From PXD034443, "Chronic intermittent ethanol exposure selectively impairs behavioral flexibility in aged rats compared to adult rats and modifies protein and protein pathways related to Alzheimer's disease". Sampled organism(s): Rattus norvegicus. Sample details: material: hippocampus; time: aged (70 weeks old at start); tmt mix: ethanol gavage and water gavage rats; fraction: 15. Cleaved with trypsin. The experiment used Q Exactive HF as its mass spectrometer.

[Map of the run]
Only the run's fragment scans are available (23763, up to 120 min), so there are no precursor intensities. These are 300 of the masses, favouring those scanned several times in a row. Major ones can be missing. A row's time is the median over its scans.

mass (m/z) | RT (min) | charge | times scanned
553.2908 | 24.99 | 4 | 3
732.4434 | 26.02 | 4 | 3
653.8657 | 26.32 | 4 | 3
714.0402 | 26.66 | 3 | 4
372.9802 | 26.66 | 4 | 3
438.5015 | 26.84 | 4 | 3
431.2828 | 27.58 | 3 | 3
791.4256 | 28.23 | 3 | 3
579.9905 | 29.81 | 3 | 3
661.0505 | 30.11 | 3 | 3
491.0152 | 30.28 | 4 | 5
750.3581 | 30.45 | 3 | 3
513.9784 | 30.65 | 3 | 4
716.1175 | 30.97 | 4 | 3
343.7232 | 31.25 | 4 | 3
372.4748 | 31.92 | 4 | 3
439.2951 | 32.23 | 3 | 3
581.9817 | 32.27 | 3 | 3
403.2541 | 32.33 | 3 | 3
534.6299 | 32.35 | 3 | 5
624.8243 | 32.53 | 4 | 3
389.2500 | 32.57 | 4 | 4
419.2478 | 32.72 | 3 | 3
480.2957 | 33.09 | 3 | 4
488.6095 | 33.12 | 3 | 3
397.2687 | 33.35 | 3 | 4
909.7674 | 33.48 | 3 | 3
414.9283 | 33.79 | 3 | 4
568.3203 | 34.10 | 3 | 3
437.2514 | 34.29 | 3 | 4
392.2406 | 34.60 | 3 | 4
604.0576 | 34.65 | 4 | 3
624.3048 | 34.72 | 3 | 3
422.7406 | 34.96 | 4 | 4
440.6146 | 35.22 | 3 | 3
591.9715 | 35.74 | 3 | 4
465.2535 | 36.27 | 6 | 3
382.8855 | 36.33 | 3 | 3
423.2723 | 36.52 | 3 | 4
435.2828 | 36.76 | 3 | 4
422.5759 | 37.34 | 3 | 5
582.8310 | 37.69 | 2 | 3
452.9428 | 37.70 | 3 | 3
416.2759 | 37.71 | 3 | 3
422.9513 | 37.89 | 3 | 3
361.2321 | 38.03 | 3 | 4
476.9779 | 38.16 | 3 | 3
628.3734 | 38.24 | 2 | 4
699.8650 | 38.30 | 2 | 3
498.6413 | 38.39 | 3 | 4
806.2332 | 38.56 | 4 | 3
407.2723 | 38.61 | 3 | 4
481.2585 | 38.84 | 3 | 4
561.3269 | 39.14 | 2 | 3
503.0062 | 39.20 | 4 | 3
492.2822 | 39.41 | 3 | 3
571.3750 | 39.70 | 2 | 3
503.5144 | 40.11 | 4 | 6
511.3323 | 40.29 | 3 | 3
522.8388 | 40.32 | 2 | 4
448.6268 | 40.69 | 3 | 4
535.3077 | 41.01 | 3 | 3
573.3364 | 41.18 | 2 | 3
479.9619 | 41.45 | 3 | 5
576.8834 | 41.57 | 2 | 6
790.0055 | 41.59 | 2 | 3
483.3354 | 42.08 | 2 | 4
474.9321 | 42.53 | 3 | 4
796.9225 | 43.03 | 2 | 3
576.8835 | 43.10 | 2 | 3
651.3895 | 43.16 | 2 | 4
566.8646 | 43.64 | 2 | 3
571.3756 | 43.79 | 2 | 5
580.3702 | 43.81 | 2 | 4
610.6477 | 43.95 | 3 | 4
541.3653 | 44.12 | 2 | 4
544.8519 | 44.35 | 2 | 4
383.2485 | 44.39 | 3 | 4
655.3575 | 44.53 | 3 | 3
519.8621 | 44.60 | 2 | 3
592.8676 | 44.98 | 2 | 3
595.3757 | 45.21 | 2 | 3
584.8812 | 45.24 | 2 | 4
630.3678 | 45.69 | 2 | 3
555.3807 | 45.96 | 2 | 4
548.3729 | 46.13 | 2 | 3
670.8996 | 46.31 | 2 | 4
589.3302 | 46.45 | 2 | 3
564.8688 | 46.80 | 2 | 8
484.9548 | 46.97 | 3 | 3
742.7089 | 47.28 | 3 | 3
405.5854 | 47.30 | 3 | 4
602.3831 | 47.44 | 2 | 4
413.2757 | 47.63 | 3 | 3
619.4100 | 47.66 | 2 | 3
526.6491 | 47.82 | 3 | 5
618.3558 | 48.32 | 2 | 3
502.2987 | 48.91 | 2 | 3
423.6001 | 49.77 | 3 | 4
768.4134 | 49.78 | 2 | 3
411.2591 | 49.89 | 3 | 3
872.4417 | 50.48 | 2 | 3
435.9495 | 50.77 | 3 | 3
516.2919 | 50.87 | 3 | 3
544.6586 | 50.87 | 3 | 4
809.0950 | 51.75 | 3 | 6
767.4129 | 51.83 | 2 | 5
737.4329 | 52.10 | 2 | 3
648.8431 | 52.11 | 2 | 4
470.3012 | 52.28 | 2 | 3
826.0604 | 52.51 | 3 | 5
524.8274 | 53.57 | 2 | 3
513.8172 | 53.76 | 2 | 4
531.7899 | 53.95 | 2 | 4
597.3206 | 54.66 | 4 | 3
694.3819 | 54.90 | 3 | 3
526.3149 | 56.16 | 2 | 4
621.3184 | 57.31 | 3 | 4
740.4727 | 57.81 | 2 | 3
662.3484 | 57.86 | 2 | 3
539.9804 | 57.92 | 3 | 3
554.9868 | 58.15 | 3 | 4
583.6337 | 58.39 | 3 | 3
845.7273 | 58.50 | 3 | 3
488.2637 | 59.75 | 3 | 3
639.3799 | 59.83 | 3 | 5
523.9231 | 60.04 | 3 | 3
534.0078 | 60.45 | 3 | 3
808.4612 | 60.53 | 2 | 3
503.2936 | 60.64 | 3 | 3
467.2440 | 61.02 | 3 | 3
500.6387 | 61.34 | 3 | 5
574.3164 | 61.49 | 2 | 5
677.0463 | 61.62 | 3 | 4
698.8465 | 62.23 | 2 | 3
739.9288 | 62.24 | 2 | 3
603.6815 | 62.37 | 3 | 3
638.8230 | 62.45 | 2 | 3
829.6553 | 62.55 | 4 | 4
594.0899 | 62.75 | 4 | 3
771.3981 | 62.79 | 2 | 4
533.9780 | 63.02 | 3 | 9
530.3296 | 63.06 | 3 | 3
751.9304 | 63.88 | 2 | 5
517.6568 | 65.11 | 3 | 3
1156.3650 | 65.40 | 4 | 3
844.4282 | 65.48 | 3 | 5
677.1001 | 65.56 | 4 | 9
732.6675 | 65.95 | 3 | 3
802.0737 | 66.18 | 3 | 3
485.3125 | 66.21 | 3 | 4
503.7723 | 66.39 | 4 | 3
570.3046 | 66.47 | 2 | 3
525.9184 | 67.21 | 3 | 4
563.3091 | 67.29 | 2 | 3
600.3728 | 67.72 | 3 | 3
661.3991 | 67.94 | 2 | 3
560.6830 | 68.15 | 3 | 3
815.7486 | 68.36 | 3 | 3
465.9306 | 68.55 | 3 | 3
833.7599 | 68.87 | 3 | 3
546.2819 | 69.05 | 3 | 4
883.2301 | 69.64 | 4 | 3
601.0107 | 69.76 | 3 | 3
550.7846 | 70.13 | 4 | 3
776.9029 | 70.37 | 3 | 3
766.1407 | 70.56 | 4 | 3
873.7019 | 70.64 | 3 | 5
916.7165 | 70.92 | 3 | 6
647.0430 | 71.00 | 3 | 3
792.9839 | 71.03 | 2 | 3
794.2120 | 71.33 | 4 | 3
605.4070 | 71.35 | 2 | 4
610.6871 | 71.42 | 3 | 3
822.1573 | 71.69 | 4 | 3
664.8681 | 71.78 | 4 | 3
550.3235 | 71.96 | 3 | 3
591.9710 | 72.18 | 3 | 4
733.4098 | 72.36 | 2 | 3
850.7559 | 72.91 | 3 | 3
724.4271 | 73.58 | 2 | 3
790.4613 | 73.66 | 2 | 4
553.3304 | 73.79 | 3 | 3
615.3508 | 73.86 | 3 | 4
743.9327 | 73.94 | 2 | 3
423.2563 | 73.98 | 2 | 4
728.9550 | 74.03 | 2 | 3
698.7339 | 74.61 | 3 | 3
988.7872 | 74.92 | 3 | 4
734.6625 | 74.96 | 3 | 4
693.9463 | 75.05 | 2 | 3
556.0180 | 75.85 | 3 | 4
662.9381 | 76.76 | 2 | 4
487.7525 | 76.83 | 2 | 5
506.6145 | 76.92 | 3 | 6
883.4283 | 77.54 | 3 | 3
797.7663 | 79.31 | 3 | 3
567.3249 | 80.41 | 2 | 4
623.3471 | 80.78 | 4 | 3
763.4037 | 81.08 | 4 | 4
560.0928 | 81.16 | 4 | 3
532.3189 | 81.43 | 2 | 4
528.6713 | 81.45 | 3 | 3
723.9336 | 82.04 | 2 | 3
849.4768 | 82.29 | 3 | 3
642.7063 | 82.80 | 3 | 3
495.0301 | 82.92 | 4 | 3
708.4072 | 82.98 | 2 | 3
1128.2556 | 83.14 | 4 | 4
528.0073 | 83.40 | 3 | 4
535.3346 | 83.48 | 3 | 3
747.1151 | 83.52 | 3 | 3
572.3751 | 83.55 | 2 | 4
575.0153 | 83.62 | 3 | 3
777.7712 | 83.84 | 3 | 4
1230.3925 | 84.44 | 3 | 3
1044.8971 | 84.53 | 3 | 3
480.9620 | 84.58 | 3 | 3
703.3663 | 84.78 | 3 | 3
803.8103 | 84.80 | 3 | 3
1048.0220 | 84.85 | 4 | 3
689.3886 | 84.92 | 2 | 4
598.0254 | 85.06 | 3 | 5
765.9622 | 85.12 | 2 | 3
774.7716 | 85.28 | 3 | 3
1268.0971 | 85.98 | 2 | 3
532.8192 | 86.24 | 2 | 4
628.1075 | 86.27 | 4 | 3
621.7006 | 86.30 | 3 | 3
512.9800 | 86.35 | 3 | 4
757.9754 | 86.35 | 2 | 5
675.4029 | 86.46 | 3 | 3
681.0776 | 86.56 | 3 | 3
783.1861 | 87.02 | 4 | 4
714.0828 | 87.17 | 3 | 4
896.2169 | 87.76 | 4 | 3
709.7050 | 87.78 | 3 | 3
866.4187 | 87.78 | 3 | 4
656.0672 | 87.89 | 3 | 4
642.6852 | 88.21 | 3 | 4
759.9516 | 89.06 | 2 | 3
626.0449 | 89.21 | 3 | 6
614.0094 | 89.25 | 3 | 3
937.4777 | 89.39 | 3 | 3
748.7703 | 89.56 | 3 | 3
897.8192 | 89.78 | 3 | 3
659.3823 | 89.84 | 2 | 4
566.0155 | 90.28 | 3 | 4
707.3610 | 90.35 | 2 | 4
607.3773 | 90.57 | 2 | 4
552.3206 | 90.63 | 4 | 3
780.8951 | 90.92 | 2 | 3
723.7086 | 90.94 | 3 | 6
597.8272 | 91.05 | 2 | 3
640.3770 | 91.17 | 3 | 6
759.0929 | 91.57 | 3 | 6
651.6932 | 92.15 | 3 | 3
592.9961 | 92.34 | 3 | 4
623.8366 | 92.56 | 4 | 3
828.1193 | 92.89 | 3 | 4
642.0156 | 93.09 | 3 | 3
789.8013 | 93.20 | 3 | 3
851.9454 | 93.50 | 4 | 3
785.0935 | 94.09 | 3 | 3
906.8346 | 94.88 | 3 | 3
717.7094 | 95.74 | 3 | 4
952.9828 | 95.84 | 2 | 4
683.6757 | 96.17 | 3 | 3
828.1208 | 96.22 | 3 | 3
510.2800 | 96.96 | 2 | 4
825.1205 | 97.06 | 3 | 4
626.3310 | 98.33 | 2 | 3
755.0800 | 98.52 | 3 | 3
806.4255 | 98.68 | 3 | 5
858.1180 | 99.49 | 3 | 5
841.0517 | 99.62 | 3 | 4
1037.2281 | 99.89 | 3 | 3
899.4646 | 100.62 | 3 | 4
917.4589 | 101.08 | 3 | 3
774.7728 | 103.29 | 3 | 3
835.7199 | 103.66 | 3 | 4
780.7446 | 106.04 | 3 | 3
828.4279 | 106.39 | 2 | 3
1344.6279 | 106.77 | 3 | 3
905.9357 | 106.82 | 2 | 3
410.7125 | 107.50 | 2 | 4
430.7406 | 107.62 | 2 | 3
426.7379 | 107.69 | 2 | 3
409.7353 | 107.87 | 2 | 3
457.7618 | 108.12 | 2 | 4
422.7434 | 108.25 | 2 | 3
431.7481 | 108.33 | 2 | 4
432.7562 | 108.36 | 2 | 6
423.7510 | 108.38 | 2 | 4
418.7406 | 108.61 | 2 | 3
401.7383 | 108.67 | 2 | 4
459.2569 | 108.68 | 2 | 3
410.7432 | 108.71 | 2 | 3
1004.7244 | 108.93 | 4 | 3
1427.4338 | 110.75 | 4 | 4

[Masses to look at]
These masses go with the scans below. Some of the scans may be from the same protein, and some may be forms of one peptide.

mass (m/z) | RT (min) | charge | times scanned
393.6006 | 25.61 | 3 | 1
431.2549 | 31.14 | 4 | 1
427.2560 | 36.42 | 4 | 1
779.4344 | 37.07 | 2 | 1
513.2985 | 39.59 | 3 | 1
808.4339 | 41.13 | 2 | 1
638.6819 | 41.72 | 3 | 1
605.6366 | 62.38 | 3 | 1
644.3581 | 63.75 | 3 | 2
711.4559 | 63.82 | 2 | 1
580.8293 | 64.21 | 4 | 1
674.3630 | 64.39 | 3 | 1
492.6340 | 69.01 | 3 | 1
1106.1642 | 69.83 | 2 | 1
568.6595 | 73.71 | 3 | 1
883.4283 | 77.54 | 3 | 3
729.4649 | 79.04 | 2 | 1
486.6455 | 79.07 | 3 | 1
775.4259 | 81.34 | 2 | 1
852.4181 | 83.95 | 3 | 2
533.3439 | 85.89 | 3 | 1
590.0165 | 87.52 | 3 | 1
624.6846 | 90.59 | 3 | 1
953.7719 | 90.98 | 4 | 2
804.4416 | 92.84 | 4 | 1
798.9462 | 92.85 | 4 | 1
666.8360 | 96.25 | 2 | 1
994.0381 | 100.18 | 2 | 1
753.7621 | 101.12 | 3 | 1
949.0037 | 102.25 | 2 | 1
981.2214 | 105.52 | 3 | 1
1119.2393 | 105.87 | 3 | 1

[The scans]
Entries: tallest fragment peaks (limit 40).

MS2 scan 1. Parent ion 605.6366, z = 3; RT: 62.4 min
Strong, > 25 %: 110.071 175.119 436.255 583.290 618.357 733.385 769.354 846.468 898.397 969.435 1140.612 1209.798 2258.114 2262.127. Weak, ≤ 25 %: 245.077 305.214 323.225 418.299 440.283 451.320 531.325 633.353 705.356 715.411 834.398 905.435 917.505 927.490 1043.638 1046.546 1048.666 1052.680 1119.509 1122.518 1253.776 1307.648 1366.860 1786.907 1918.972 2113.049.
Explained peaks:
* 175.119 = y1
* 245.077 = internal DE
* 305.214 = cleaved tag
* 436.255 = b1
* 531.325 = y5
* 583.290 = b2
* 618.357 = y6
* 705.356 = b4-CH4SO
* 733.385 = y7
* 769.354 = b4
* 834.398 = b5-CH4SO
* 846.468 = y8
* 898.397 = b5
* 905.435 = b6-CH4SO
* 917.505 = y9
* 969.435 = b6
* 1046.546 = y10
Candidate: [TMTpro]-MM[Oxidation]ADEALDSGLVSR
Est. probability: 98%
Alternatives: none in contention

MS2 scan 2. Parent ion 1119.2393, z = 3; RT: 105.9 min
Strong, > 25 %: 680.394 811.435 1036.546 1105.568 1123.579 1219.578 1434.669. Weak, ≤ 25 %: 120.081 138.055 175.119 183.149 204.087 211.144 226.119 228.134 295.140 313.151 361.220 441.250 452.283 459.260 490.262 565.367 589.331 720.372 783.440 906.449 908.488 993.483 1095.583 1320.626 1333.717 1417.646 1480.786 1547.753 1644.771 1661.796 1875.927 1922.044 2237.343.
Explained peaks:
* 120.081 = F immonium
* 175.119 = y1
* 183.149 = internal PL-CO
* 211.144 = internal PL
* 226.119 = internal PQ
* 228.134 = internal LN
* 295.140 = internal PQS-H2O
* 313.151 = internal PQS
* 361.220 = y3
* 452.283 = b1
* 459.260 = internal PLFT
* 490.262 = y4
* 565.367 = b2
* 589.331 = y5
* 680.394 = b3
* 720.372 = y6
* 783.440 = a4
* 811.435 = b4
* 906.449 = y7
* 908.488 = b5
* 993.483 = y8
* 1036.546 = b6
* 1095.583 = a7
* 1105.568 = b7-H2O
* 1123.579 = b7
* 1219.578 = y10
* 1320.626 = y11
* 1333.717 = b9
* 1417.646 = y12-NH3
* 1434.669 = y12
* 1480.786 = b10
* 1547.753 = y13
* 1644.771 = y14-NH3
* 1661.796 = y14
* 1875.927 = y16
* 1922.044 = b14
Candidate: [TMTpro]-FLDMPQSPLFTLNLNTPESWMVESVR
Est. probability: 99%
Alternatives: none in contention

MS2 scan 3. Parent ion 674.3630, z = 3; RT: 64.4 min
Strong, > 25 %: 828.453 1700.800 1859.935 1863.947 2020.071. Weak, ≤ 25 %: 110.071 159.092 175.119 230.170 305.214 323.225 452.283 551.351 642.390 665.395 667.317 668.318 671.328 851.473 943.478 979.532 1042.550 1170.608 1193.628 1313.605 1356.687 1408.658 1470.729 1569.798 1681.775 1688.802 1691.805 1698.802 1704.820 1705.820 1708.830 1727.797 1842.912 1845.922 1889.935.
Explained peaks: no assignments
Candidate: unassigned

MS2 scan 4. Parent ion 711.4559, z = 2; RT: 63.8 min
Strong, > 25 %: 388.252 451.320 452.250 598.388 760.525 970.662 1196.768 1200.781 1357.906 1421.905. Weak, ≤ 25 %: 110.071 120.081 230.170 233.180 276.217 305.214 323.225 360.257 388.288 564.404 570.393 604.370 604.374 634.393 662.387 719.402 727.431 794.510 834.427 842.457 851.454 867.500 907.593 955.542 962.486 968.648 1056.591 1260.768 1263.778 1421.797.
Explained peaks:
* 305.214 = cleaved tag
* 451.320 = y1
* 452.250 = b1
* 564.404 = y2
* 598.388 = b3-CH4SO
* 634.393 = a3
* 662.387 = b3
* 760.525 = y4
* 794.510 = b5-CH4SO
* 907.593 = b6-CH4SO
* 970.662 = y6
* 1421.905 = precursor
Candidate: [TMTpro]-M[Oxidation]PIPVIK[TMTpro]
Est. probability: 98%
Alternatives: none in contention

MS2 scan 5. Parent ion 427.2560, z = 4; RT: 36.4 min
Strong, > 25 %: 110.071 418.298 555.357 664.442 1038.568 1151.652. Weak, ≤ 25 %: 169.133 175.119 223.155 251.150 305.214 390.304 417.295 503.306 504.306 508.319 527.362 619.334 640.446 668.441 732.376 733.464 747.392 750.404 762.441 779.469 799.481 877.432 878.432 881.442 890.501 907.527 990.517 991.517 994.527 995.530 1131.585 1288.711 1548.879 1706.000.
Explained peaks:
* 110.071 = H immonium
* 175.119 = y1
* 223.155 = internal HL-CO
* 251.150 = internal HL
* 305.214 = cleaved tag
* 390.304 = a1
* 418.298 = b1
* 527.362 = a2
* 555.357 = b2
* 640.446 = a3
* 664.442 = y3
* 668.441 = b3
* 762.441 = y4-NH3
* 779.469 = y4
* 799.481 = b4
* 890.501 = y5-NH3
* 907.527 = y5
* 1038.568 = y6
* 1151.652 = y7
* 1288.711 = y8
* 1706.000 = precursor
Candidate: [TMTpro]-IHLMQN[Deamidated]GK[TMTpro]R
Est. probability: 99%
Alternatives: none in contention

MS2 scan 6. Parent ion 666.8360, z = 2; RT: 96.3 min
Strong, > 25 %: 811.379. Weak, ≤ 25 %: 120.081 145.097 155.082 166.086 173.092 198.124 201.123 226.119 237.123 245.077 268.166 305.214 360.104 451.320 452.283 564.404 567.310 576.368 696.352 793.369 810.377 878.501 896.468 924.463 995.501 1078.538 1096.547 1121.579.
Explained peaks:
* 120.081 = F immonium
* 145.097 = internal AT-CO
* 155.082 = internal AT-H2O
* 166.086 = y1
* 173.092 = internal AT
* 237.123 = y2
* 245.077 = internal DE
* 305.214 = cleaved tag
* 360.104 = internal DED
* 452.283 = b1
* 567.310 = b2
* 696.352 = b3
* 793.369 = b4-H2O
* 811.379 = b4
* 896.468 = a5
* 924.463 = b5
* 995.501 = b6
* 1078.538 = b7-H2O
* 1096.547 = b7
Candidate: [TMTpro]-FDEDLATAF
Est. probability: 99%
Alternatives: none in contention

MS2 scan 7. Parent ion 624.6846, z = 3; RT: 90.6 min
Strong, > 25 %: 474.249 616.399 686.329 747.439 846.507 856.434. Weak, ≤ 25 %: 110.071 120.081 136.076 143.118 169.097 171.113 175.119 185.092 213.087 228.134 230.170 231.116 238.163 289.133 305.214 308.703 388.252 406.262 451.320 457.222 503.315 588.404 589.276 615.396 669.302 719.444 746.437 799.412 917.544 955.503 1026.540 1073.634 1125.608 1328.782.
Explained peaks:
* 143.118 = internal VA-CO
* 169.097 = internal PA
* 171.113 = internal VA
* 175.119 = y1
* 185.092 = internal PD-CO
* 213.087 = internal PD
* 228.134 = internal AVG
* 231.116 = internal MV
* 289.133 = y2-NH3
* 305.214 = cleaved tag
* 406.262 = b1
* 457.222 = y4-NH3
* 474.249 = y4
* 503.315 = b2
* 588.404 = a3
* 589.276 = y5
* 616.399 = b3
* 669.302 = y6-NH3
* 686.329 = y6
* 719.444 = a4
* 747.439 = b4
* 799.412 = y7
* 846.507 = b5
* 856.434 = y8
* 917.544 = b6
* 955.503 = y9
* 1026.540 = y10
* 1073.634 = b8
* 1125.608 = y11
Candidate: [TMTpro]-TPLMVAVGLPDPAMR
Est. probability: 99%
Alternatives: none in contention

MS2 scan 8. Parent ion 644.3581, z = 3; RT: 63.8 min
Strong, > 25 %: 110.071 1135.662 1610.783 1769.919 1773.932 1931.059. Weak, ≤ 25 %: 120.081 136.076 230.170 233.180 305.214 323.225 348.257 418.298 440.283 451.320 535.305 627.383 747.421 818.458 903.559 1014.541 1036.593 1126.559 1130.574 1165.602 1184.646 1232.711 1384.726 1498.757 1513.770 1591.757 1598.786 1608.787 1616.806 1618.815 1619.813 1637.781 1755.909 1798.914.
Explained peaks:
* 305.214 = cleaved tag
* 418.298 = b1
* 451.320 = y1
* 747.421 = b4
* 818.458 = b5
* 1014.541 = y6
* 1165.602 = b8
* 1184.646 = y8
* 1384.726 = y10
* 1513.770 = y11
* 1931.059 = precursor
Candidate: [TMTpro]-LEAEAVPEVSEK[TMTpro] with a sodium ion in place of a proton (+21.982 Da); the site is not settled
Est. probability: 40%
Alternatives: another sequence or form (prob. 60%)

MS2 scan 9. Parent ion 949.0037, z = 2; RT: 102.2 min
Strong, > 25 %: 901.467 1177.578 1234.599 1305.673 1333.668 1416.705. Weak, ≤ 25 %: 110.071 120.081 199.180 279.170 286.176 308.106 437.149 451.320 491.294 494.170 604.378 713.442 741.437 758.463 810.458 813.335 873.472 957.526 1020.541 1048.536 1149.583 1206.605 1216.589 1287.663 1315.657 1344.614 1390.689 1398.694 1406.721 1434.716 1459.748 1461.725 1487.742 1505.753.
Explained peaks:
* 110.071 = H immonium
* 120.081 = F immonium
* 279.170 = y2
* 286.176 = internal TAI
* 308.106 = internal C[Carbamidomethyl]F
* 437.149 = internal C[Carbamidomethyl]FE
* 491.294 = b1
* 494.170 = internal C[Carbamidomethyl]FEG
* 604.378 = b2
* 713.442 = a3
* 741.437 = b3
* 873.472 = a4
* 901.467 = b4
* 1020.541 = a5
* 1048.536 = b5
* 1149.583 = a6
* 1177.578 = b6
* 1206.605 = a7
* 1216.589 = b7-H2O
* 1234.599 = b7
* 1305.673 = a8
* 1315.657 = b8-H2O
* 1333.668 = b8
* 1406.721 = y12
* 1416.705 = b9-H2O
* 1434.716 = b9
* 1487.742 = b10-H2O
* 1505.753 = b10
Candidate: [TMTpro]-WIHC[Carbamidomethyl]FEGVTAIIF
Est. probability: 99%
Alternatives: none in contention

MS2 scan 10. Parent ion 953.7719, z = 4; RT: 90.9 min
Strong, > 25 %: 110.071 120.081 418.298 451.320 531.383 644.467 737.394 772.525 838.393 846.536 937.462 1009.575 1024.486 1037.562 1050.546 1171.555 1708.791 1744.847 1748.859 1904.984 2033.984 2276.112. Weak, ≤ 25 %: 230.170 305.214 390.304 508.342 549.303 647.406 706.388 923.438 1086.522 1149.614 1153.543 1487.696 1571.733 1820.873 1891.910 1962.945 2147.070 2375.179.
Explained peaks:
* 110.071 = H immonium
* 120.081 = F immonium
* 305.214 = cleaved tag
* 451.320 = y1
* 846.536 = y5
* 923.438 = b6
* 1024.486 = b7
* 1153.543 = b8-H2O
* 1171.555 = b8
* 1571.733 = b12
* 1708.791 = b13
Candidate: [TMTpro]-SQSSNDTFPTAMHIAAALEVHQVLLPGLQK[TMTpro]
Est. probability: 60%
Alternatives: another sequence or form (prob. 40%)

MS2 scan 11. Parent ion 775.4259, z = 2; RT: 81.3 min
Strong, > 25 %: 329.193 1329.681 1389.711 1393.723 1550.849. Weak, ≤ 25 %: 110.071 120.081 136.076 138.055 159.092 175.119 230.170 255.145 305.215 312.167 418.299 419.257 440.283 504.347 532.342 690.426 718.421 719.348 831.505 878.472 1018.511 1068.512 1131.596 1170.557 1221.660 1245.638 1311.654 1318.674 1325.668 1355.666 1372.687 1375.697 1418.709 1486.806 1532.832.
Explained peaks:
* 120.081 = F immonium
* 159.092 = W immonium
* 175.119 = y1
* 255.145 = y2-NH3
* 305.215 = cleaved tag
* 312.167 = y3-NH3
* 329.193 = y3
* 419.257 = b1
* 504.347 = a2
* 532.342 = b2
* 690.426 = a3
* 718.421 = b3
* 719.348 = y6
* 831.505 = b4
* 1018.511 = y8
* 1131.596 = y9
* 1221.660 = b7
Candidate: [TMTpro]-NLWLFQDGPR
Est. probability: 99%
Alternatives: none in contention

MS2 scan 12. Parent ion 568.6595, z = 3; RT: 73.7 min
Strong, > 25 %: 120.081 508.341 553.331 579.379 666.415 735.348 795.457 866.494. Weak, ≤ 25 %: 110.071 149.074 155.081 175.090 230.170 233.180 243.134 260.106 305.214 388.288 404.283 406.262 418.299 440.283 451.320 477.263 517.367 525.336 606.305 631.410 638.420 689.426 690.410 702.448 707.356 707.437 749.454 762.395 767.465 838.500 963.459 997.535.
Explained peaks:
* 120.081 = F immonium
* 243.134 = internal LE
* 260.106 = internal MQ
* 305.214 = cleaved tag
* 406.262 = b1
* 451.320 = y1
* 508.341 = y2
* 525.336 = a2
* 553.331 = b2
* 579.379 = y3
* 638.420 = a3
* 666.415 = b3
* 689.426 = y4-H2O
* 690.410 = y4-NH3
* 707.437 = y4
* 767.465 = a4
* 795.457 = b4
* 838.500 = a5
* 866.494 = b5
* 997.535 = b6
Candidate: [TMTpro]-TFLEAMQAGK[TMTpro]
Est. probability: 99%
Alternatives: none in contention

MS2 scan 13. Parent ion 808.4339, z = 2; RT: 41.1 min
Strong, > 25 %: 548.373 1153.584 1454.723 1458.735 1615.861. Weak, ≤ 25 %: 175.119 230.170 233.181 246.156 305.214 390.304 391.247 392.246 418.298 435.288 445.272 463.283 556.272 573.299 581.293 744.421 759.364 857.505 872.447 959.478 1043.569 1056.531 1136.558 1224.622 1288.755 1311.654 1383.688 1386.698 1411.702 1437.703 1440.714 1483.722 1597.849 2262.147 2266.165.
Explained peaks:
* 175.119 = y1
* 246.156 = y2
* 305.214 = cleaved tag
* 392.246 = b1
* 435.288 = a2
* 445.272 = b2-H2O
* 463.283 = b2
* 556.272 = y5-NH3
* 573.299 = y5
* 581.293 = internal PPSLGE
* 744.421 = b5
* 759.364 = y7
* 857.505 = b6
* 872.447 = y8
* 959.478 = y9
* 1043.569 = b8
* 1056.531 = y10
* 1136.558 = y11-NH3
* 1153.584 = y11
* 1224.622 = y12
* 1615.861 = precursor
Candidate: [TMTpro]-SAPPSLGEPTEAR
Est. probability: 99%
Alternatives: none in contention

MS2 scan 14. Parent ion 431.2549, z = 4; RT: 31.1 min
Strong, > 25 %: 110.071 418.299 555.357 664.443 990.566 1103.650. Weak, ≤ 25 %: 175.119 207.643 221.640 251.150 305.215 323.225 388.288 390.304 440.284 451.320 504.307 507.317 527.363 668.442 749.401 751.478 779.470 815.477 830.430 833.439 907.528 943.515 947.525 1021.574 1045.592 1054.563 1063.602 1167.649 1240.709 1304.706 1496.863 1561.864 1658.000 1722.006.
Relative to scan 5, this peptide measures about 16.00 Da heavier. The peaks in common include scan 5's b1, b2, b3, y1, y3, y4 and y5. Shifted by that mass: that scan's b4 to 815.477, y6 to 1054.563, y7 to 1167.649, y8 to 1304.706.
Explained peaks:
* 110.071 = H immonium
* 175.119 = y1
* 251.150 = internal HL
* 305.215 = cleaved tag
* 390.304 = a1
* 418.299 = b1
* 527.363 = a2
* 555.357 = b2
* 664.443 = y3
* 668.442 = b3
* 751.478 = b4-CH4SO
* 779.470 = y4
* 815.477 = b4
* 907.528 = y5
* 990.566 = y6-CH4SO
* 1054.563 = y6
* 1103.650 = y7-CH4SO
* 1167.649 = y7
* 1240.709 = y8-CH4SO
* 1304.706 = y8
* 1722.006 = precursor
Candidate: [TMTpro]-IHLM[Oxidation]QN[Deamidated]GK[TMTpro]R
Est. probability: 99%
Alternatives: none in contention

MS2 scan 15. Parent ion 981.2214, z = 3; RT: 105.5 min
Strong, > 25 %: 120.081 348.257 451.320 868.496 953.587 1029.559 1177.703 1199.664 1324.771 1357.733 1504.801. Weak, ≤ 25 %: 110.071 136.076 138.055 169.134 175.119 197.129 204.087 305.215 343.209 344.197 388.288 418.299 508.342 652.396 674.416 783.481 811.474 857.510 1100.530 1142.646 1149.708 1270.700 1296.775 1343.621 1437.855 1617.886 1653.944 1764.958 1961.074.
Explained peaks:
* 110.071 = H immonium
* 120.081 = F immonium
* 169.134 = internal PV-CO
* 175.119 = y1
* 197.129 = internal PV
* 305.215 = cleaved tag
* 344.197 = internal PVF
* 418.299 = b1
* 674.416 = b3
* 783.481 = a4
* 811.474 = b4
* 857.510 = y7
* 868.496 = b5
* 1029.559 = y9
* 1142.646 = y10
* 1149.708 = a8
* 1177.703 = b8
* 1199.664 = y11
* 1270.700 = y12
* 1296.775 = a9
* 1324.771 = b9
* 1357.733 = y13
* 1437.855 = b10
* 1504.801 = y14
* 1617.886 = y15
* 1653.944 = b12-H2O
* 1764.958 = y16
* 1961.074 = y18
Candidate: [TMTpro]-LQQHGIPVFIFSAGIGDVLEEVIR
Est. probability: 99%
Alternatives: none in contention

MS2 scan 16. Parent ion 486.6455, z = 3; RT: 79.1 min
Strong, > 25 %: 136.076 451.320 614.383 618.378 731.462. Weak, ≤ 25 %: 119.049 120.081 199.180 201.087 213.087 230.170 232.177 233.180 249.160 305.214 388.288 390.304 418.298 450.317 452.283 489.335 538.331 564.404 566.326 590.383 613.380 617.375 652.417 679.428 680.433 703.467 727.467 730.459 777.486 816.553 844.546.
Explained peaks:
* 136.076 = Y immonium
* 201.087 = internal AE
* 305.214 = cleaved tag
* 390.304 = a1
* 418.298 = b1
* 451.320 = y1
* 489.335 = b2
* 590.383 = a3
* 614.383 = y2
* 618.378 = b3
* 703.467 = a4
* 727.467 = y3
* 731.462 = b4
* 816.553 = a5
* 844.546 = b5
Candidate: [TMTpro]-IAELIYK[TMTpro]
Est. probability: 99%
Alternatives: none in contention

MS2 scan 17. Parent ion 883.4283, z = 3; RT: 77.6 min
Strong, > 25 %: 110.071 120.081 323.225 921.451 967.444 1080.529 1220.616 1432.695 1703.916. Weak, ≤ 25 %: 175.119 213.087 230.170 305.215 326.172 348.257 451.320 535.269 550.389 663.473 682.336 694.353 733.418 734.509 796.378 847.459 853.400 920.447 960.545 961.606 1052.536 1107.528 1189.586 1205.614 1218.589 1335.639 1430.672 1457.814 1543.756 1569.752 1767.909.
Explained peaks:
* 110.071 = H immonium
* 120.081 = F immonium
* 175.119 = y1
* 305.215 = cleaved tag
* 326.172 = internal PDL
* 535.269 = b2
* 682.336 = b3
* 694.353 = y6
* 796.378 = b4
* 853.400 = b5
* 920.447 = y8
* 967.444 = b6
* 1052.536 = a7
* 1080.529 = b7
Candidate: [TMTpro]-DDFNGNLHPDLWPEVYGAER
Est. probability: 90%
Alternatives: none in contention

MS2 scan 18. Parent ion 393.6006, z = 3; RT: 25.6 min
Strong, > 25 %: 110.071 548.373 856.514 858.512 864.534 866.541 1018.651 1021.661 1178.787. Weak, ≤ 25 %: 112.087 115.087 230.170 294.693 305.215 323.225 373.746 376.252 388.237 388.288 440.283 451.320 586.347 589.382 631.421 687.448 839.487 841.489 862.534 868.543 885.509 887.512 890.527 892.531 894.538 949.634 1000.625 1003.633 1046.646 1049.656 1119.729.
Explained peaks: no assignments
Candidate: unknown

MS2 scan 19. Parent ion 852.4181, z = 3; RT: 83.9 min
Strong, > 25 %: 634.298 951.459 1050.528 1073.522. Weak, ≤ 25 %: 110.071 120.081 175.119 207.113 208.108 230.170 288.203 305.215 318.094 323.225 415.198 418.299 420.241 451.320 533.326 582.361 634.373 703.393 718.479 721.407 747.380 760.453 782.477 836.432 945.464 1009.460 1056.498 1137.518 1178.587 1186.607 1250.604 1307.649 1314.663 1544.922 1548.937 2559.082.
Explained peaks:
* 175.119 = y1
* 288.203 = y2
* 305.215 = cleaved tag
* 318.094 = internal SDD
* 420.241 = b1
* 533.326 = b2
* 634.298 = y5
* 634.373 = b3
* 703.393 = b4-H2O
* 721.407 = b4
* 747.380 = y6
* 836.432 = b5
* 951.459 = b6
* 1050.528 = b7
* 1178.587 = b8
Candidate: [TMTpro]-DLTSDDVQQLQNM[Oxidation]LGC[Carbamidomethyl]ELR
Est. probability: 99%
Alternatives: none in contention

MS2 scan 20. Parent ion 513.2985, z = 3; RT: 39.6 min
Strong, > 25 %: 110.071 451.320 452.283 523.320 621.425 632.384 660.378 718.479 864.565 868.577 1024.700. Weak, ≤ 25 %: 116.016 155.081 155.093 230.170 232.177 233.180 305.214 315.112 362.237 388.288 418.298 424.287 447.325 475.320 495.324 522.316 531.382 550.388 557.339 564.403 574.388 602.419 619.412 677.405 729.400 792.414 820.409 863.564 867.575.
Explained peaks:
* 110.071 = H immonium
* 155.081 = internal PG
* 305.214 = cleaved tag
* 315.112 = internal C[Carbamidomethyl]PG
* 424.287 = a1
* 451.320 = y1
* 452.283 = b1
* 495.324 = a2
* 523.320 = b2
* 564.403 = y2
* 621.425 = y3
* 632.384 = a3
* 660.378 = b3
* 718.479 = y4
* 792.414 = a4
* 820.409 = b4
Candidate: [TMTpro]-FAHC[Carbamidomethyl]PGIK[TMTpro]
Est. probability: 99%
Alternatives: none in contention

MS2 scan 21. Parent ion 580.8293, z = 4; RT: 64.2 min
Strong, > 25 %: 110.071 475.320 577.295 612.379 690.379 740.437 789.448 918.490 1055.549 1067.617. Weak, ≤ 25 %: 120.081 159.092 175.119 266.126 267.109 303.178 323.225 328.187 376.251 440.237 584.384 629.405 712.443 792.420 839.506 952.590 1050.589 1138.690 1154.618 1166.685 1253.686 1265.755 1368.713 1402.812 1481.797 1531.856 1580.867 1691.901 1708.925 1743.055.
Explained peaks:
* 110.071 = H immonium
* 175.119 = y1
* 266.126 = internal HQ
* 267.109 = internal HE
* 303.178 = y2
* 328.187 = internal VLD
* 376.251 = b1
* 440.237 = y3
* 475.320 = b2
* 577.295 = y4
* 584.384 = a3
* 612.379 = b3
* 690.379 = y5
* 712.443 = a4
* 740.437 = b4
* 789.448 = y6
* 839.506 = b5
* 918.490 = y7
* 952.590 = b6
* 1050.589 = b7-NH3
* 1055.549 = y8
* 1067.617 = b7
* 1138.690 = a8
* 1154.618 = y9
* 1166.685 = b8
* 1253.686 = y10
* 1265.755 = b9
* 1368.713 = y11
* 1402.812 = b10
* 1481.797 = y12
* 1531.856 = b11
* 1580.867 = y13
* 1691.901 = y14-NH3
* 1708.925 = y14
Candidate: [TMTpro]-AVHQVLDVVHEVLHHQR
Est. probability: 99%
Alternatives: none in contention

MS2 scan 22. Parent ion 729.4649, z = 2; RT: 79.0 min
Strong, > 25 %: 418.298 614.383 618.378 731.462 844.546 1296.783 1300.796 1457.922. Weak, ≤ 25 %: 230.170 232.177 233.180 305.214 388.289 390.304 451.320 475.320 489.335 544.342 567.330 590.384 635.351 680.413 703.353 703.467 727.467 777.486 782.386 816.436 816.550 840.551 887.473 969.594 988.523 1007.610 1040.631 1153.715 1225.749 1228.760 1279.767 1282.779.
The same neutral mass as scan 16, at another charge and at about the same time. The peaks in common include that scan's b1, b2, b3, b4, b5, y1, y2 and y3.
Explained peaks:
* 305.214 = cleaved tag
* 390.304 = a1
* 418.298 = b1
* 451.320 = y1
* 489.335 = b2
* 590.384 = a3
* 614.383 = y2
* 618.378 = b3
* 703.467 = a4
* 727.467 = y3
* 731.462 = b4
* 816.550 = a5
* 840.551 = y4
* 844.546 = b5
* 969.594 = y5
* 1007.610 = b6
* 1040.631 = y6
* 1457.922 = precursor
Candidate: [TMTpro]-IAELIYK[TMTpro]
Est. probability: 99%
Alternatives: none in contention

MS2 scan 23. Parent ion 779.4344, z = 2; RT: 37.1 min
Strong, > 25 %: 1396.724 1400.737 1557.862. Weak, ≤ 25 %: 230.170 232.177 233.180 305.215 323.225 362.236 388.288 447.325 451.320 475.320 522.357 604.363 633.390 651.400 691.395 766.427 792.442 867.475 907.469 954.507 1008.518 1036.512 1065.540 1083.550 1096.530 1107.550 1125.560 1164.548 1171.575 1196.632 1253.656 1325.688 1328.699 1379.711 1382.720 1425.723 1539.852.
Explained peaks:
* 305.215 = cleaved tag
* 362.236 = b1
* 447.325 = a2
* 451.320 = y1
* 475.320 = b2
* 522.357 = y2
* 604.363 = b3
* 633.390 = y3-H2O
* 651.400 = y3
* 691.395 = b4
* 766.427 = y4
* 792.442 = b5
* 867.475 = y5
* 907.469 = b6
* 954.507 = y6
* 1008.518 = a7
* 1036.512 = b7
* 1065.540 = y7-H2O
* 1083.550 = y7
* 1107.550 = b8
* 1196.632 = y8
* 1557.862 = precursor
Candidate: [TMTpro]-GIESTDEAK[TMTpro]
Est. probability: 99%
Alternatives: none in contention

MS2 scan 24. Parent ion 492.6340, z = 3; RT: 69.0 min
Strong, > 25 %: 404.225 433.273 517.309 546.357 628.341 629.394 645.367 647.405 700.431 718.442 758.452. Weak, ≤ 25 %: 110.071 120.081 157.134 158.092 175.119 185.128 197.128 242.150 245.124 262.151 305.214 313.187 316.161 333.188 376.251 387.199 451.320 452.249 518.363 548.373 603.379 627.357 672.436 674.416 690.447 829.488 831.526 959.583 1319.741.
Explained peaks:
* 157.134 = internal AL-CO
* 158.092 = y1-NH3
* 175.119 = y1
* 185.128 = internal AL
* 242.150 = internal LQ
* 245.124 = y2-NH3
* 262.151 = y2
* 305.214 = cleaved tag
* 313.187 = internal ALQ
* 316.161 = y3-NH3
* 333.188 = y3
* 376.251 = b1
* 387.199 = y4-NH3
* 404.225 = y4
* 433.273 = b2
* 517.309 = y5
* 518.363 = a3
* 546.357 = b3
* 627.357 = y6-H2O
* 628.341 = y6-NH3
* 629.394 = b4-H2O
* 645.367 = y6
* 647.405 = b4
* 690.447 = a5
* 700.431 = b5-H2O
* 718.442 = b5
* 758.452 = y7
* 829.488 = y8
* 831.526 = b6
* 959.583 = b7
Candidate: [TMTpro]-AGLTALQLAASR
Est. probability: 99%
Alternatives: none in contention

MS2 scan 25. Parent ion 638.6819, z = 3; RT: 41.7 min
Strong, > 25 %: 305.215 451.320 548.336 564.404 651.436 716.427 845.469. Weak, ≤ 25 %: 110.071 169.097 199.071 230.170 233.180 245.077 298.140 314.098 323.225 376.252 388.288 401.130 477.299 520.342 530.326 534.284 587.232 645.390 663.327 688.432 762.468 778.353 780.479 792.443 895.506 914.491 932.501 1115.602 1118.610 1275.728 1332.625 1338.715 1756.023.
Explained peaks:
* 169.097 = internal AP
* 245.077 = internal DE
* 298.140 = internal PAE
* 305.215 = cleaved tag
* 376.252 = b1
* 451.320 = y1
* 477.299 = b2
* 520.342 = a3
* 530.326 = b3-H2O
* 548.336 = b3
* 564.404 = y2
* 587.232 = internal PAESSD
* 645.390 = b4
* 651.436 = y3
* 688.432 = a5
* 716.427 = b5
* 762.468 = y4-H2O
* 780.479 = y4
* 845.469 = b6
* 895.506 = y5
* 914.491 = b7-H2O
* 932.501 = b7
* 1332.625 = b11-H2O
Candidate: [TMTpro]-ATAPAESSDESIK[TMTpro]
Est. probability: 99%
Alternatives: none in contention

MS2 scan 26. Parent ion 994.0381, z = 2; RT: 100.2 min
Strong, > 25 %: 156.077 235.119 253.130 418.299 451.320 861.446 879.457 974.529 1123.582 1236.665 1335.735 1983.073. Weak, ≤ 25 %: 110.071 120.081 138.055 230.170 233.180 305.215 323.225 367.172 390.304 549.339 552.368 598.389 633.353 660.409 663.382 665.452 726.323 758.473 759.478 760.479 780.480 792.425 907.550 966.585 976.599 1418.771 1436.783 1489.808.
Explained peaks:
* 110.071 = H immonium
* 156.077 = y1
* 235.119 = y2-H2O
* 253.130 = y2
* 305.215 = cleaved tag
* 367.172 = y3
* 390.304 = a1
* 418.299 = b1
* 549.339 = b2
* 663.382 = b3
* 792.425 = b4
* 861.446 = b5-H2O
* 879.457 = b5
* 974.529 = b6-H2O
* 1123.582 = b7
* 1236.665 = b8
* 1335.735 = b9
* 1418.771 = b10-H2O
* 1436.783 = b10
* 1489.808 = b11-H2O
Candidate: [TMTpro]-LMNESLMLVTALNPH
Est. probability: 99%
Alternatives: none in contention

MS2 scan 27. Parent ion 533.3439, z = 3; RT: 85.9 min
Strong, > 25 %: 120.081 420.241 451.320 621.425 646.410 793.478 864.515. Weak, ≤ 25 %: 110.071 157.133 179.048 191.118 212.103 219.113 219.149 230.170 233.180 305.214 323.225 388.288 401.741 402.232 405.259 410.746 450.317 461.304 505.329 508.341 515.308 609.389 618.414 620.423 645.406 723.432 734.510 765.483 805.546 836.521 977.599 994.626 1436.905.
Explained peaks: no assignments
Candidate: no peptide assigned

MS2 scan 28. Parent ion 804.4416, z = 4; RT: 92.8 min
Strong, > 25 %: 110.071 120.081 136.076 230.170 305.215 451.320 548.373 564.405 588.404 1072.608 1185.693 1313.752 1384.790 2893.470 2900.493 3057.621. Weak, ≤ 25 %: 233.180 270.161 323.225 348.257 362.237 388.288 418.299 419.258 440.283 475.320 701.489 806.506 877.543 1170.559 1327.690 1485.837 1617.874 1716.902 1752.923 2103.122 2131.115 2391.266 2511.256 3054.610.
Explained peaks:
* 120.081 = F immonium
* 305.215 = cleaved tag
* 362.237 = b1
* 451.320 = y1
* 475.320 = b2
* 548.373 = y2
* 588.404 = b3
* 701.489 = b4
* 1327.690 = b9
* 2103.122 = a13
* 2131.115 = b13
* 2391.266 = b15
Candidate: [TMTpro]-GLLLSC[Carbamidomethyl]IEDK[TMTpro]NPC[Carbamidomethyl]IFFEPK[TMTpro] and a sodium ion in place of a proton (+21.982 Da), position not fixed by the fragments
Est. probability: 90%
Alternatives: none in contention

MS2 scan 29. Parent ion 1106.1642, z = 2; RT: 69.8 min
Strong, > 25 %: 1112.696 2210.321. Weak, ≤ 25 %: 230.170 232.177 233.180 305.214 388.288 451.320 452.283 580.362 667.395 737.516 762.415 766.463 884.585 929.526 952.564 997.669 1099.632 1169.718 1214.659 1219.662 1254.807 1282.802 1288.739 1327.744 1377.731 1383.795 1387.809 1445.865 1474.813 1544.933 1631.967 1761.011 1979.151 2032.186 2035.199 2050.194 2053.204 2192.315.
Explained peaks:
* 305.214 = cleaved tag
* 451.320 = y1
* 580.362 = y2
* 667.395 = y3
* 737.516 = b1
* 766.463 = y4
* 884.585 = b2
* 929.526 = y5
* 997.669 = b3
* 1099.632 = y7
* 1112.696 = b4
* 1169.718 = b5
* 1214.659 = y8
* 1254.807 = a6
* 1282.802 = b6
* 1327.744 = y9
* 1445.865 = b7
* 1474.813 = y10
* 1544.933 = b8
* 1631.967 = b9
* 1761.011 = b10
Candidate: [TMTpro]-K[TMTpro]FLDGIYVSEK[TMTpro]
Est. probability: 99%
Alternatives: none in contention

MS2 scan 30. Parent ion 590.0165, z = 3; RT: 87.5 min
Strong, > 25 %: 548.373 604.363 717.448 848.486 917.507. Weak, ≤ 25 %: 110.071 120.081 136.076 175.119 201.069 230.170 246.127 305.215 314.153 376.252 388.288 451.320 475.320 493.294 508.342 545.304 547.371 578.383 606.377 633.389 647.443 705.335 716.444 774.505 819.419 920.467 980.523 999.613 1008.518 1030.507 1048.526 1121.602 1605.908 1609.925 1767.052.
Explained peaks:
* 305.215 = cleaved tag
* 376.252 = b1
* 451.320 = y1
* 475.320 = b2
* 548.373 = y2
* 604.363 = b3
* 647.443 = y3
* 717.448 = b4
* 848.486 = b5
* 980.523 = a6
* 1008.518 = b6
* 1121.602 = b7
Candidate: [TMTpro]-AVELMC[Carbamidomethyl]LVPK[TMTpro]
Est. probability: 99%
Alternatives: none in contention

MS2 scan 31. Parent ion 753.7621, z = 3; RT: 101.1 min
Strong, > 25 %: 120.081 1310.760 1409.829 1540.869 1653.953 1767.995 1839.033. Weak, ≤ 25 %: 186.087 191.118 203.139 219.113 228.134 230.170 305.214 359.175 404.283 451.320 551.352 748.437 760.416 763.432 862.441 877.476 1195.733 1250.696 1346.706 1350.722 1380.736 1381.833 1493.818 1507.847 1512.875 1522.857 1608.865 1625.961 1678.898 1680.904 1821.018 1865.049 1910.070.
Explained peaks:
* 120.081 = F immonium
* 186.087 = internal NA
* 191.118 = internal AF-CO
* 203.139 = y2
* 219.113 = internal AF
* 228.134 = internal LN
* 305.214 = cleaved tag
* 359.175 = internal MLN
* 404.283 = b1
* 551.352 = b2
* 760.416 = internal PDK[TMTpro]D
* 763.432 = b4
* 1195.733 = b5
* 1310.760 = b6
* 1381.833 = a7
* 1409.829 = b7
* 1512.875 = a8
* 1522.857 = b8-H2O
* 1540.869 = b8
* 1625.961 = a9
* 1653.953 = b9
* 1767.995 = b10
* 1821.018 = b11-H2O
* 1839.033 = b11
* 1910.070 = b12
Candidate: [TMTpro]-VFPDK[TMTpro]DVMLNAAFAL
Est. probability: 99%
Alternatives: none in contention

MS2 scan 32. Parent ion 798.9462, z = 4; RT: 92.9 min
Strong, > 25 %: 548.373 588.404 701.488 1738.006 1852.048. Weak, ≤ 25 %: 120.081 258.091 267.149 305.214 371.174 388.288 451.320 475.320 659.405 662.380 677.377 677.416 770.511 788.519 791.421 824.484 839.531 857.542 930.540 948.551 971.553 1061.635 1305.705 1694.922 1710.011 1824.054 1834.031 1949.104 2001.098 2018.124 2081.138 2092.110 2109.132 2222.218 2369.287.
Compared with scan 28, this peptide measures about 21.98 Da lighter. Shared peaks include that scan's b2, b3, b4, y1 and y2. Shifted by that mass: that scan's b9 to 1305.705, b13 to 2109.132, b15 to 2369.287.
Explained peaks:
* 120.081 = F immonium
* 258.091 = internal PC[Carbamidomethyl]
* 305.214 = cleaved tag
* 371.174 = internal PC[Carbamidomethyl]I
* 451.320 = y1
* 475.320 = b2
* 548.373 = y2
* 588.404 = b3
* 659.405 = y3-H2O
* 662.380 = internal DK[TMTpro]N
* 677.377 = internal EDK[TMTpro]
* 677.416 = y3
* 701.488 = b4
* 770.511 = b5-H2O
* 788.519 = b5
* 791.421 = internal EDK[TMTpro]N
* 824.484 = y4
* 930.540 = b6-H2O
* 948.551 = b6
* 971.553 = y5
* 1061.635 = b7
* 1305.705 = b9
* 1710.011 = a10
* 1738.006 = b10
* 1824.054 = a11
* 1834.031 = b11-H2O
* 1852.048 = b11
* 1949.104 = b12
* 2081.138 = a13
* 2092.110 = b13-NH3
* 2109.132 = b13
* 2222.218 = b14
* 2369.287 = b15
Candidate: [TMTpro]-GLLLSC[Carbamidomethyl]IEDK[TMTpro]NPC[Carbamidomethyl]IFFEPK[TMTpro]
Est. probability: 99%
Alternatives: none in contention

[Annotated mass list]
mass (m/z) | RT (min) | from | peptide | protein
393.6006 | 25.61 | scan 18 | unknown | -
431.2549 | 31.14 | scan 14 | [TMTpro]-IHLM[Oxidation]QN[Deamidated]GK[TMTpro]R | Syt1 (or a close relative)
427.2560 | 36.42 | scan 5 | [TMTpro]-IHLMQN[Deamidated]GK[TMTpro]R | Syt1 (or a close relative)
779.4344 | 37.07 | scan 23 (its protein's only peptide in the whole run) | [TMTpro]-GIESTDEAK[TMTpro] | Cog4 (rests on one peptide)
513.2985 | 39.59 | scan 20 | [TMTpro]-FAHC[Carbamidomethyl]PGIK[TMTpro] | Bckdhb
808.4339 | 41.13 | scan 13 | [TMTpro]-SAPPSLGEPTEAR | Kalrn
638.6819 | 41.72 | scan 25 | [TMTpro]-ATAPAESSDESIK[TMTpro] | Kalrn
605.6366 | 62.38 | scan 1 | [TMTpro]-MM[Oxidation]ADEALDSGLVSR | Ech1
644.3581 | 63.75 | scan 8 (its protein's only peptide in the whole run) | [TMTpro]-LEAEAVPEVSEK[TMTpro] with a sodium ion in place of a proton (+21.982 Da) (unlocalised) (only a guess) | Glrx3, if the peptide is right (rests on one peptide)
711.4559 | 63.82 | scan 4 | [TMTpro]-M[Oxidation]PIPVIK[TMTpro] | Fh
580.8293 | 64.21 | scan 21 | [TMTpro]-AVHQVLDVVHEVLHHQR | Kalrn
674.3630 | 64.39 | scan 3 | unknown | -
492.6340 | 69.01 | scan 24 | [TMTpro]-AGLTALQLAASR | Ankrd63
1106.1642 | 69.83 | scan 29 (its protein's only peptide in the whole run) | [TMTpro]-K[TMTpro]FLDGIYVSEK[TMTpro] | Rpl9 (rests on one peptide)
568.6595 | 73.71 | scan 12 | [TMTpro]-TFLEAMQAGK[TMTpro] | Ankrd63
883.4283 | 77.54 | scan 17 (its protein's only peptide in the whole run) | [TMTpro]-DDFNGNLHPDLWPEVYGAER | Reln (rests on one peptide)
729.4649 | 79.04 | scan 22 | [TMTpro]-IAELIYK[TMTpro] | Pde2a
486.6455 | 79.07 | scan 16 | [TMTpro]-IAELIYK[TMTpro] | Pde2a
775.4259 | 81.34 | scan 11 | [TMTpro]-NLWLFQDGPR | Plxnb1
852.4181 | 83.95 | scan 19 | [TMTpro]-DLTSDDVQQLQNM[Oxidation]LGC[Carbamidomethyl]ELR | Pde2a
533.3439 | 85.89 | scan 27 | unknown | -
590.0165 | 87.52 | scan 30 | [TMTpro]-AVELMC[Carbamidomethyl]LVPK[TMTpro] | Kalrn
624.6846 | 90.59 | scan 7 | [TMTpro]-TPLMVAVGLPDPAMR | Ankrd63
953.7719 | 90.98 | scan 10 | [TMTpro]-SQSSNDTFPTAMHIAAALEVHQVLLPGLQK[TMTpro] (uncertain) | Fh, if the peptide is right
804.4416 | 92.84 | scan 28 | [TMTpro]-GLLLSC[Carbamidomethyl]IEDK[TMTpro]NPC[Carbamidomethyl]IFFEPK[TMTpro] with a sodium ion in place of a proton (+21.982 Da); the site is not settled | Bckdhb
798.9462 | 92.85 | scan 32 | [TMTpro]-GLLLSC[Carbamidomethyl]IEDK[TMTpro]NPC[Carbamidomethyl]IFFEPK[TMTpro] | Bckdhb
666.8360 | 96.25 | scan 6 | [TMTpro]-FDEDLATAF | Pde2a
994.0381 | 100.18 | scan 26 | [TMTpro]-LMNESLMLVTALNPH | Fh
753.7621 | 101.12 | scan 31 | [TMTpro]-VFPDK[TMTpro]DVMLNAAFAL | Ech1
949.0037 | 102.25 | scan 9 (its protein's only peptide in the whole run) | [TMTpro]-WIHC[Carbamidomethyl]FEGVTAIIF | Gnai2 (or a close relative) (rests on one peptide)
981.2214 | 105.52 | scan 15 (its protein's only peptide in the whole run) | [TMTpro]-LQQHGIPVFIFSAGIGDVLEEVIR | Nt5c3a (rests on one peptide)
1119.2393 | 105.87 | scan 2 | [TMTpro]-FLDMPQSPLFTLNLNTPESWMVESVR | Uggt1

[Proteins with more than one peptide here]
- Scans 1 and 31: 2 peptides of Delta(3,5)-Delta(2,4)-dienoyl-CoA isomerase, mitochondrial (Ech1, Q62651). These scans cover residues 231-259 of its 327 residues.
- Scans 4 and 26: 2 peptides of Fumarate hydratase, mitochondrial (Fh, P14408). These scans cover residues 85-91 and 445-459 of its 507 residues. Scan 10 may belong here too.
- Scans 6, 16, 19 and 22: 3 peptides of cGMP-dependent 3',5'-cyclic phosphodiesterase (Pde2a, Q01062). These scans cover residues 298-316, 520-528 and 810-816 of its 928 residues.
- Scans 7, 12 and 24: 3 peptides of Ankyrin repeat domain 63 (Ankrd63, A0A8I6AAG2). These scans cover residues 15-24, 49-63 and 153-164 of its 390 residues.
- Scans 13, 21, 25 and 30: 4 peptides of Kalirin (Kalrn, P97924). These scans cover residues 485-501, 692-704, 2062-2071 and 2359-2371 of its 2959 residues.
- Scans 20, 28 and 32: 2 peptides of 2-oxoisovalerate dehydrogenase subunit beta, mitochondrial (Bckdhb, P35738). These scans cover residues 202-209 and 221-239 of its 390 residues.